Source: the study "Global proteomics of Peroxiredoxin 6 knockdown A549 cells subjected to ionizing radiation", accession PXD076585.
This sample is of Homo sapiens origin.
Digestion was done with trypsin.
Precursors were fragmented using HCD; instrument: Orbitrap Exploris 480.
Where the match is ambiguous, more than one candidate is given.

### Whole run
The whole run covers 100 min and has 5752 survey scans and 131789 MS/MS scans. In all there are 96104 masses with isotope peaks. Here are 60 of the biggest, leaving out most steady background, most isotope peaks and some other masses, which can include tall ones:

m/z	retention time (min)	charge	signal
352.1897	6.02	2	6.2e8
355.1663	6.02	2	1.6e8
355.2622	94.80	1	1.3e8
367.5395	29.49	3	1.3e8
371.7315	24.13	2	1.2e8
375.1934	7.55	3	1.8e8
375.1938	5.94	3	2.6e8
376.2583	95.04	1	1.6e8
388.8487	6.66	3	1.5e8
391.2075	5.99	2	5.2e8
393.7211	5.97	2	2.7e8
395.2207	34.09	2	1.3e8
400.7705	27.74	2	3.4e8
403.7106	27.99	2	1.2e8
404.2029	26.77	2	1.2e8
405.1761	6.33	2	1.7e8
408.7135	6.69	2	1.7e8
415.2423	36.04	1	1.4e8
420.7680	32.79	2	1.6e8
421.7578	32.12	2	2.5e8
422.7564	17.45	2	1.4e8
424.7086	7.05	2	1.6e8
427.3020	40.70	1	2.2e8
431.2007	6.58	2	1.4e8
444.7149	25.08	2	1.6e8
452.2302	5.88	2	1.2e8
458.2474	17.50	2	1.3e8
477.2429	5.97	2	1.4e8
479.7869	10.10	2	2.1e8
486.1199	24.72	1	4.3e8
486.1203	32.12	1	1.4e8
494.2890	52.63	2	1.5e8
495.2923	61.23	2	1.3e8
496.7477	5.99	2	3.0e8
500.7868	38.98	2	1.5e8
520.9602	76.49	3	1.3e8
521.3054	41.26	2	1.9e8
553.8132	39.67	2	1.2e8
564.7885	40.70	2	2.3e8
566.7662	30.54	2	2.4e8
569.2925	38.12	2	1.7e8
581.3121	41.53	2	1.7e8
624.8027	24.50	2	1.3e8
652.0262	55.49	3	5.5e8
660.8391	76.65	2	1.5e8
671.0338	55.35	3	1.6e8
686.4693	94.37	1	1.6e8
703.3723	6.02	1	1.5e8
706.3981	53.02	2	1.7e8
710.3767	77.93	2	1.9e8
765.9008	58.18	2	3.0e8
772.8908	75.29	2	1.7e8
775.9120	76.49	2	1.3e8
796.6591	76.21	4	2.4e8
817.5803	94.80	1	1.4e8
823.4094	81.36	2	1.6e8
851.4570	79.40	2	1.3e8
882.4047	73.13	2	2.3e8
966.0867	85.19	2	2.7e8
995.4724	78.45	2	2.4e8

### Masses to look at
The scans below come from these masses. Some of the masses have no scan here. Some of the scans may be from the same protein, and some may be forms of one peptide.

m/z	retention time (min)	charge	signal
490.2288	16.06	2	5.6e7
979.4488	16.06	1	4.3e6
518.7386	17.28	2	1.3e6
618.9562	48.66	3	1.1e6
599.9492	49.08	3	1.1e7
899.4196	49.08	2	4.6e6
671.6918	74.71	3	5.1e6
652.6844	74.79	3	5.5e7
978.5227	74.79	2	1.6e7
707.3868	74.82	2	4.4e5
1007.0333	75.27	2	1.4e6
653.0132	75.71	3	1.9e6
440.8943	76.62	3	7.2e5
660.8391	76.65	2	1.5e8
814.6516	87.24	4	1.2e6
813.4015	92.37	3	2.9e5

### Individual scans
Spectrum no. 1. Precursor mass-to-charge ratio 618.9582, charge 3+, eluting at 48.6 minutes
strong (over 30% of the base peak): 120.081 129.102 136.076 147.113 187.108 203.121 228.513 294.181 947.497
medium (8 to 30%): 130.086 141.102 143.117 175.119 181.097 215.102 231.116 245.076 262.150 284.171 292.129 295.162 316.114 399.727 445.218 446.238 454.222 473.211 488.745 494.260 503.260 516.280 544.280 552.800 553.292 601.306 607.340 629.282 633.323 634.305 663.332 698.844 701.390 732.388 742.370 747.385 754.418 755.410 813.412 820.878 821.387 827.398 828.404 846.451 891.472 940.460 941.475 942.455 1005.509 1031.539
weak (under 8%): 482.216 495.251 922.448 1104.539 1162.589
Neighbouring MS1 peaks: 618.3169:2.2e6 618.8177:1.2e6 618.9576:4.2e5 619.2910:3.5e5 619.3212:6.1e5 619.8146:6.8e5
Assignments: Y immonium = 136.076, y1 = 175.119, a2 = 187.108, b2 = 215.102, y2 = 262.150, internal-DEA = 316.114, y8 2+ = 516.280, y5 = 633.323, y10 2+ = 663.332, y11 2+ = 698.844, y6 = 732.388, y13 2+ = 820.878, y13 2+ M+1 = 821.387, y8 = 1031.539, y9 = 1162.589
Peptide: DVDEAYMNK(+57.02)VELESR (0.70); or something unlisted (0.30)
Protein: Keratin, type II cytoskeletal 8 (KRT8, P05787) (or a close relative), if the peptide is right

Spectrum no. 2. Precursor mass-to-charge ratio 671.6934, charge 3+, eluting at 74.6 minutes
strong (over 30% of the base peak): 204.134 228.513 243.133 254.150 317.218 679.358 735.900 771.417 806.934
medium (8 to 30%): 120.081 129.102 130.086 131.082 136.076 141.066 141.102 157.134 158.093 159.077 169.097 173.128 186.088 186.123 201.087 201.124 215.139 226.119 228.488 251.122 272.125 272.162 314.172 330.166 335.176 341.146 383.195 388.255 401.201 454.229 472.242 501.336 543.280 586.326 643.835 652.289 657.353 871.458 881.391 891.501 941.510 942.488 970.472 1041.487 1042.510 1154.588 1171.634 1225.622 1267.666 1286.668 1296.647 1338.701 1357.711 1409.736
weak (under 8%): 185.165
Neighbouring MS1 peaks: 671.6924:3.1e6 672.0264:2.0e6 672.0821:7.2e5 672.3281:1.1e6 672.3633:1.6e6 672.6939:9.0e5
Assignments: nothing assigned
Peptide: no confident match

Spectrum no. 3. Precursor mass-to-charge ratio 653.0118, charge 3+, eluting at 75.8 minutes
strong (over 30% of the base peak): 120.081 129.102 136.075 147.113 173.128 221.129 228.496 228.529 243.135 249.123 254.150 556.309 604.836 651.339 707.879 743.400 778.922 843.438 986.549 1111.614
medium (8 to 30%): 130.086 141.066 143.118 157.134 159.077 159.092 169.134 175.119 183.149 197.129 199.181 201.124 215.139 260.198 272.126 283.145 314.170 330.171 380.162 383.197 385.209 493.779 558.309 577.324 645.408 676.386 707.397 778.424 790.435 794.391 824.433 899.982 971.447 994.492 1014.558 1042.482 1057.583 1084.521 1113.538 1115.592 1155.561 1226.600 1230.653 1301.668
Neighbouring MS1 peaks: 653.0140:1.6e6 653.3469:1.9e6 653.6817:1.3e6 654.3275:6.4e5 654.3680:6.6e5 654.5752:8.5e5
Assignments: y1-H2O = 129.102, y1-NH3 = 130.086, b2-H2O = 141.066, y1 = 147.113, b2 = 159.077, b3-H2O = 254.150, y2 = 260.198, internal-EAA = 272.126, internal-LEA = 314.170, b4-H2O = 383.197, internal-LEAA = 385.209, y10 2+ = 558.309, y12 2+ = 651.339, y13 2+ = 707.879, y14 2+ = 743.400, y15 2+ = 778.922, y16 2+ = 843.438, y17 2+ = 899.982, y10 = 1115.592, y11 = 1230.653, y12 = 1301.668
Peptide: ASLEAAIADAEQ(+0.98)RGELAIK (0.85); or something unlisted (0.15)
Protein: Keratin, type II cytoskeletal 8 (KRT8, P05787) (or a close relative)

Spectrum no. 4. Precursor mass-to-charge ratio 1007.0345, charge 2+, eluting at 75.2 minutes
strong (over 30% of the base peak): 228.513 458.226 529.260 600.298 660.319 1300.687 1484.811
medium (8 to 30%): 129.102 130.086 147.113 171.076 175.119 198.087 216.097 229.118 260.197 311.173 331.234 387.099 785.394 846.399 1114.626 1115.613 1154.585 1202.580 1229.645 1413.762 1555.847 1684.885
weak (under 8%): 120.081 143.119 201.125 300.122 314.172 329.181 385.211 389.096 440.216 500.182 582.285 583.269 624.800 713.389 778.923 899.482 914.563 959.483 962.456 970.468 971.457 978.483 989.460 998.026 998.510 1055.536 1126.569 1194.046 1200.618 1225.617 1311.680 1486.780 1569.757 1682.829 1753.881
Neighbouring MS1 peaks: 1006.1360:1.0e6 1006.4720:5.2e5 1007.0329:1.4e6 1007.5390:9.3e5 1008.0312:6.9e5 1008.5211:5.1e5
Assignments: y1-H2O = 129.102, y1-NH3 = 130.086, y1 = 147.113, b2-H2O = 198.087, internal-SL = 201.125, b2 = 216.097, y2 = 260.197, b3-H2O = 311.173, internal-LEA = 314.172, b3 = 329.181, y3 = 331.234, internal-LEAA = 385.211, b4-H2O = 440.216, b4 = 458.226, b5 = 529.260, b6-H2O = 582.285, b6 = 600.298, b7 = 713.389, y17 2+ = 899.482, b10 = 970.468, p-H2O 2+ = 998.026, p-NH3 2+ = 998.510, y10 = 1114.626, y11 = 1229.645, y12 = 1300.687, y13 = 1413.762, y14 = 1484.811, y15 = 1555.847, b15 = 1569.757, b16 = 1682.829, y16 = 1684.885, b17 = 1753.881
Peptide: (+57.02)-ASLEAAIADAEQRGELAIK (0.60); or something unlisted (0.40)
Protein: Keratin, type II cytoskeletal 8 (KRT8, P05787) (or a close relative), if the peptide is right

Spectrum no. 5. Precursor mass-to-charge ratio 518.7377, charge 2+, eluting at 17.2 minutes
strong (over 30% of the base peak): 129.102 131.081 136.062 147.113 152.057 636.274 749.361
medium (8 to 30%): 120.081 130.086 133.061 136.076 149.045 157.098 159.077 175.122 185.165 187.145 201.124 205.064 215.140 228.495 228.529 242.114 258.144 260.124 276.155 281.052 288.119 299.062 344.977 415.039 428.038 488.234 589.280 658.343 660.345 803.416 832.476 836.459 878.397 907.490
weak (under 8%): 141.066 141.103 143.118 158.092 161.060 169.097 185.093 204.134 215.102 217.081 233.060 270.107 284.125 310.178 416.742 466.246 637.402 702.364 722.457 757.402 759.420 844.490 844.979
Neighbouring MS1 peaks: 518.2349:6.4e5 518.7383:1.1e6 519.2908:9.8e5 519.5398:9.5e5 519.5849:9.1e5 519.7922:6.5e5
Assignments: a1 = 131.081, y1-NH3 = 158.092, b1 = 159.077, y1 = 175.122, a2 = 260.124, b2-H2O = 270.107, b2 = 288.119, b4 = 488.234, y5 = 636.274, y6 = 749.361, y7 = 878.397
Peptide: (+57.02)-TEISEMNR (0.85); or something unlisted (0.15)
Protein: Keratin, type II cytoskeletal 8 (KRT8, P05787) (or a close relative)

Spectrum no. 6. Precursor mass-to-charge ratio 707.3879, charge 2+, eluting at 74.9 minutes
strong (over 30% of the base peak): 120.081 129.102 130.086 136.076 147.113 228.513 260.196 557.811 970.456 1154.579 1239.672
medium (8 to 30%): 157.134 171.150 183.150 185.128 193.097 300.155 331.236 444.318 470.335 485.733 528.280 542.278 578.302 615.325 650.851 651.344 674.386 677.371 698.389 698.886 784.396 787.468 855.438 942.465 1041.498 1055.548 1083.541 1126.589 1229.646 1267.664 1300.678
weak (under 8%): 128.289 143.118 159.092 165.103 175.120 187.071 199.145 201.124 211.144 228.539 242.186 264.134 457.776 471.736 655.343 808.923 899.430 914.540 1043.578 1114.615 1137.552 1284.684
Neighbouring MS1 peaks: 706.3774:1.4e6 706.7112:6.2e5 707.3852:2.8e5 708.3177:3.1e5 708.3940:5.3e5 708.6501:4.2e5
Assignments: y1-H2O = 129.102, y1-NH3 = 130.086, y1 = 147.113, a2 = 157.134, b2 = 185.128, internal-AD = 187.071, y2-H2O = 242.186, y2 = 260.196, b3 = 300.155, y3 = 331.236, y4 = 444.318, y8 2+ = 457.776, b9 2+ = 485.733, b10 2+ = 542.278, y10 2+ = 557.811, y11 2+ = 615.325, y12 2+ = 650.851, p-H2O 2+ = 698.389, p-H2O 2+ M+1 = 698.886, b7 = 784.396, y8 = 914.540, a9 = 942.465, b9 = 970.456, y9 = 1043.578, a10 = 1055.548, b10 = 1083.541, y10 = 1114.615, a11 = 1126.589, b11-NH3 = 1137.552, b11 = 1154.579, y11 = 1229.646, a12 = 1239.672, b12 = 1267.664, y12 = 1300.678
Peptide: IADAEQRGELAIK (0.70); or IADAEQRGELALK (0.25)
Mass alone cannot separate the I and L versions.
Protein: Keratin, type II cytoskeletal 8 (KRT8, P05787) (or a close relative)

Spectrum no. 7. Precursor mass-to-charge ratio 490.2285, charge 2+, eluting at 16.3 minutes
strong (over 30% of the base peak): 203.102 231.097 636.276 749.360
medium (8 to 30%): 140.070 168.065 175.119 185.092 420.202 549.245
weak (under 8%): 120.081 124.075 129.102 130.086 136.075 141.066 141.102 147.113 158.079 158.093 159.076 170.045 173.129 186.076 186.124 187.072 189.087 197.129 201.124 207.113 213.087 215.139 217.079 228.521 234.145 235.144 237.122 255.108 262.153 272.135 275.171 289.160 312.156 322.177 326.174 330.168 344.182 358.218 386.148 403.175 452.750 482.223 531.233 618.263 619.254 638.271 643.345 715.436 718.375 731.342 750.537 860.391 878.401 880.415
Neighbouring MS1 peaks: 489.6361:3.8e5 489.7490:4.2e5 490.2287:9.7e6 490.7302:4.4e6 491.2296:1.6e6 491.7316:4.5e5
Against scan 5, this peptide measures about 57.02 Da lighter. The peaks in common include that scan's y1, y5, y6 and y7. Moved by the same mass: scan 5's b2 to 231.097.
Assignments: y1-NH3 = 158.093, internal-IS-CO = 173.129, y1 = 175.119, internal-IS = 201.124, a2 = 203.102, b2-H2O = 213.087, b2 = 231.097, y2-NH3 = 272.135, y2 = 289.160, internal-EIS-H2O = 312.156, b3-H2O = 326.174, internal-EIS = 330.168, b3 = 344.182, y3-NH3 = 403.175, y3 = 420.202, y4-H2O = 531.233, y4 = 549.245, y5-H2O = 618.263, y5-NH3 = 619.254, y5 = 636.276, y6 = 749.360, y7-H2O = 860.391, y7 = 878.401
Peptide: TEISEMNR (0.99)
Protein: Keratin, type II cytoskeletal 8 (KRT8, P05787) (or a close relative)

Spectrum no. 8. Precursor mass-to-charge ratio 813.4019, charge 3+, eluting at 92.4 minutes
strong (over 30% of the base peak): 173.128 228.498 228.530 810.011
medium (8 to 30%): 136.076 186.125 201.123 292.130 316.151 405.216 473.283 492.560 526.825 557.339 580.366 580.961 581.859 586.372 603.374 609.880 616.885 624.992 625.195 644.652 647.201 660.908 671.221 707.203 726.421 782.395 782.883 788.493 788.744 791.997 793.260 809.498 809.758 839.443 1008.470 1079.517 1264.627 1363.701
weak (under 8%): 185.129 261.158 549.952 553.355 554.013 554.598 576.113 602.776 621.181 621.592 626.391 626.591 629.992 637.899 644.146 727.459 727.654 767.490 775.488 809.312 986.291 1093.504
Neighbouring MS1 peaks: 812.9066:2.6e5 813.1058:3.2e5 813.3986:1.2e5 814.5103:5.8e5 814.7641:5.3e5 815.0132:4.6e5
Assignments: Y immonium = 136.076, a2 = 173.128, b2 = 201.123, b3 = 316.151, y4 = 473.283, y13 2+ = 782.395, y8 = 1008.470, y9 = 1079.517, y10 = 1264.627, y11 = 1363.701
Peptide: SLDMDSIIAEVK(+57.02)AQYEDIANR (0.40); or something unlisted (0.60)
Protein: Keratin, type II cytoskeletal 8 (KRT8, P05787) (or a close relative), if the peptide is right

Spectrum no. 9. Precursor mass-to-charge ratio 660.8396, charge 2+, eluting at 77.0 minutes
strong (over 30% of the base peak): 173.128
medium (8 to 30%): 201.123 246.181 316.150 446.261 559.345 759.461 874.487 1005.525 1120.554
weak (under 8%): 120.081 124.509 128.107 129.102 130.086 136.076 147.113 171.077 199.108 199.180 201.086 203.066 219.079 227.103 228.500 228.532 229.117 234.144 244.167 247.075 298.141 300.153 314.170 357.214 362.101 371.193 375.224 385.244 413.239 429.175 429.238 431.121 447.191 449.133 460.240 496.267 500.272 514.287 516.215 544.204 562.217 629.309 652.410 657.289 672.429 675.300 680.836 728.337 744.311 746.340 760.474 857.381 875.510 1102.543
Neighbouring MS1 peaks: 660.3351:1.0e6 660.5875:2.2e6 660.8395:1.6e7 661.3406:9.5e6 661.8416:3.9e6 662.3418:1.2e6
Assignments: y1-H2O = 129.102, y1-NH3 = 130.086, y1 = 147.113, a2 = 173.128, internal-AE = 201.086, b2 = 201.123, internal-DS = 203.066, internal-DM-CO = 219.079, internal-LD = 229.117, y2 = 246.181, internal-DM = 247.075, b3-H2O = 298.141, internal-AEV = 300.153, internal-IAE = 314.170, b3 = 316.150, y3-H2O = 357.214, internal-DMD = 362.101, y3 = 375.224, internal-SIIA = 385.244, internal-IAEV = 413.239, y4-NH3 = 429.238, y4 = 446.261, b4 = 447.191, internal-DMDS = 449.133, b5-H2O = 544.204, y5 = 559.345, b5 = 562.217, y6 = 672.429, y7 = 759.461, y8 = 874.487, y9 = 1005.525, y10-H2O = 1102.543, y10 = 1120.554
Peptide: SLDMDSIIAEVK (0.99)
Protein: Keratin, type II cytoskeletal 8 (KRT8, P05787) (or a close relative)

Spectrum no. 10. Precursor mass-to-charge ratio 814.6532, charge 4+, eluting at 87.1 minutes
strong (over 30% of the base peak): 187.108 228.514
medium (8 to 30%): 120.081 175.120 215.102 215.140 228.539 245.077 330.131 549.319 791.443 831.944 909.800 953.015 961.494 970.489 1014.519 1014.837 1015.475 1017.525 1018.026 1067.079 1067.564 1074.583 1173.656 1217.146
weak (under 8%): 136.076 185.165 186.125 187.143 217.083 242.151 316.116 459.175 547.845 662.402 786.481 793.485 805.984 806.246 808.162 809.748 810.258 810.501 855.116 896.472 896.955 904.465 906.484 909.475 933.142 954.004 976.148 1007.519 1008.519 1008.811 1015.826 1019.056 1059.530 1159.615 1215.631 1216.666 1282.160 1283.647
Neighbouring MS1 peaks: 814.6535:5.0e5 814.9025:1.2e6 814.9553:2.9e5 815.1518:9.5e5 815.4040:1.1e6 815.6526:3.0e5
Assignments: F immonium = 120.081, Y immonium = 136.076, y1 = 175.120, a2 = 187.108, b2 = 215.102, internal-LT = 215.140, internal-ES = 217.083, internal-DE = 245.077, internal-DEA = 316.116, b3 = 330.131, b4 = 459.175, y4 = 549.319, y5 = 662.402, y6 = 791.443, y14 2+ = 831.944, y21 3+ = 855.116, y15 2+ = 896.472, y7 = 906.484, y22 3+ = 909.475, y23 3+ = 933.142, y16 2+ = 953.015, y24 3+ = 976.148, y8 = 1007.519, y17-H2O 2+ = 1008.519, y25 3+ = 1014.519, y17 2+ = 1017.525, y17 2+ M+1 = 1018.026, y18 2+ = 1067.079, y19 2+ = 1159.615, y20 2+ = 1216.666, y21 2+ = 1282.160
Peptide: DVDEAYMNK(+57.02)VELESRLEGLTDEINFLR (0.60); or DVDEAYM(+57.02)NKVELESRLEGLTDEINFLR (0.10); or something unlisted (0.30)
Same sequence; the site is what is uncertain.
Protein: Keratin, type II cytoskeletal 8 (KRT8, P05787) (or a close relative), if the peptide is right

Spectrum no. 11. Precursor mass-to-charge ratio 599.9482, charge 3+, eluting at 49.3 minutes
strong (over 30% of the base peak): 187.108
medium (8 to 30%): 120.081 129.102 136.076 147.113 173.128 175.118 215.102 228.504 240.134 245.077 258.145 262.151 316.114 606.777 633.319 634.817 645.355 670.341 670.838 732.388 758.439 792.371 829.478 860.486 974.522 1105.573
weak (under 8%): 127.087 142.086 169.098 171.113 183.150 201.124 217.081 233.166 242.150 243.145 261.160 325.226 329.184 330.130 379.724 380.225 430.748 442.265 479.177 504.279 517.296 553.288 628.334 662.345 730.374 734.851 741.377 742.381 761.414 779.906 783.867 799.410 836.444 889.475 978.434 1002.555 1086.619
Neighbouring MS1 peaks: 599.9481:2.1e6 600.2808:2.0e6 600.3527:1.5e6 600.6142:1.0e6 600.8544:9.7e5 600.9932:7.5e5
Assignments: Y immonium = 136.076, y1 = 175.118, a2 = 187.108, b2 = 215.102, internal-ES = 217.081, internal-NK = 243.145, internal-DE = 245.077, y2 = 262.151, internal-DEA = 316.114, b3 = 330.130, y7 2+ = 430.748, internal-DEAY = 479.177, y4 = 504.279, y9 2+ = 553.288, y5 = 633.319, y10 2+ = 634.817, y11 2+ = 670.341, y11 2+ M+1 = 670.838, y6 = 732.388, y12 2+ = 734.851, y13-NH3 2+ = 783.867, y13 2+ = 792.371, y7 = 860.486, y8 = 974.522, y9 = 1105.573
Peptide: DVDEAYMNKVELESR (0.99)
Protein: Keratin, type II cytoskeletal 8 (KRT8, P05787) (or a close relative)

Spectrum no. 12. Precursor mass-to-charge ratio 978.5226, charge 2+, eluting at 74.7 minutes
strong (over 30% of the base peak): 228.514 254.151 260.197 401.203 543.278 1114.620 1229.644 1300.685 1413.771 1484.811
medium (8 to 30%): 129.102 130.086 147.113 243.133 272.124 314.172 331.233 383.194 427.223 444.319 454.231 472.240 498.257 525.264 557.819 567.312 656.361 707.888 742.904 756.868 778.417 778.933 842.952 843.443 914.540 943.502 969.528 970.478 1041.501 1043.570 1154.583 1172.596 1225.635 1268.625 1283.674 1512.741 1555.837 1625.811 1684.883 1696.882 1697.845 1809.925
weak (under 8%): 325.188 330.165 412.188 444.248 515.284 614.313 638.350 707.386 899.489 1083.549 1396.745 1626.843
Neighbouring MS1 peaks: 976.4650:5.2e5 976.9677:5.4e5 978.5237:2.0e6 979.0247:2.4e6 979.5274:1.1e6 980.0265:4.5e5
Against scan 3, this peptide measures about 0.98 Da lighter. Recurring here: that scan's y1 and y2. Moved by the same mass, divided by the ion's charge: scan 3's y10 to 1114.620, y10 2+ to 557.819, y11 to 1229.644, y12 to 1300.685, y13 2+ to 707.386.
Assignments: y1-H2O = 129.102, y1-NH3 = 130.086, y1 = 147.113, internal-LE = 243.133, b3-H2O = 254.151, y2 = 260.197, internal-EAA = 272.124, internal-LEA = 314.172, internal-SLE = 330.165, y3 = 331.233, b4-H2O = 383.194, b4 = 401.203, a5 = 444.248, y4 = 444.319, b5-H2O = 454.231, b5 = 472.240, a6 = 515.284, b6-H2O = 525.264, b6 = 543.278, y10 2+ = 557.819, b7-H2O = 638.350, b7 = 656.361, y13 2+ = 707.386, y13 2+ M+1 = 707.888, y14 2+ = 742.904, b15 2+ = 756.868, y15 2+ = 778.417, y16 2+ = 842.952, y17 2+ = 899.489, y8 = 914.540, p-H2O 2+ = 969.528, y9 = 1043.570, y10 = 1114.620, y11 = 1229.644, y12-NH3 = 1283.674, y12 = 1300.685, y13-NH3 = 1396.745, y13 = 1413.771, y14 = 1484.811, b15 = 1512.741, y15 = 1555.837, b16 = 1625.811, y16 = 1684.883, b18 = 1809.925
Peptide: ASLEAAIADAEQRGELAIK (0.99)
Protein: Keratin, type II cytoskeletal 8 (KRT8, P05787) (or a close relative)

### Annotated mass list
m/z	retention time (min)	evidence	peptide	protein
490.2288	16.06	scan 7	TEISEMNR	KRT8 (or a close relative)
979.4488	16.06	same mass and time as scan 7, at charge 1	TEISEMNR	KRT8 (or a close relative)
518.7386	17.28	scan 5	(+57.02)-TEISEMNR	KRT8 (or a close relative)
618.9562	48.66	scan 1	DVDEAYMNK(+57.02)VELESR (uncertain)	KRT8 (or a close relative), if the peptide is right
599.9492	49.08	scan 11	DVDEAYMNKVELESR	KRT8 (or a close relative)
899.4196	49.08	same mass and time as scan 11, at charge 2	DVDEAYMNKVELESR	KRT8 (or a close relative)
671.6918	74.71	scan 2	unlabelled	-
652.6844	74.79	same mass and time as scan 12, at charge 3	ASLEAAIADAEQRGELAIK	KRT8 (or a close relative)
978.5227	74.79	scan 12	ASLEAAIADAEQRGELAIK	KRT8 (or a close relative)
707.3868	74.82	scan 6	IADAEQRGELAIK (I or L uncertain)	KRT8 (or a close relative)
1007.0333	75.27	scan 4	(+57.02)-ASLEAAIADAEQRGELAIK (uncertain)	KRT8 (or a close relative), if the peptide is right
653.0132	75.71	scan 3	ASLEAAIADAEQ(+0.98)RGELAIK	KRT8 (or a close relative)
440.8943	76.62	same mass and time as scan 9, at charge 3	SLDMDSIIAEVK	KRT8 (or a close relative)
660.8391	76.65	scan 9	SLDMDSIIAEVK	KRT8 (or a close relative)
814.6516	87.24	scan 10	DVDEAYMNK(+57.02)VELESRLEGLTDEINFLR (uncertain)	KRT8 (or a close relative), if the peptide is right
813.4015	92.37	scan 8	SLDMDSIIAEVK(+57.02)AQYEDIANR (only a guess)	KRT8 (or a close relative), if the peptide is right

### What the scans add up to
- Scans 3, 5, 6, 7, 9, 11 and 12: 5 peptides of Keratin, type II cytoskeletal 8 (KRT8, P05787). These scans cover residues 199-213, 253-264, 305-312 and 329-347 of its 483 residues. 1 of the peptides could also come from a close relative. Scans 1, 4, 8 and 10 may belong here too.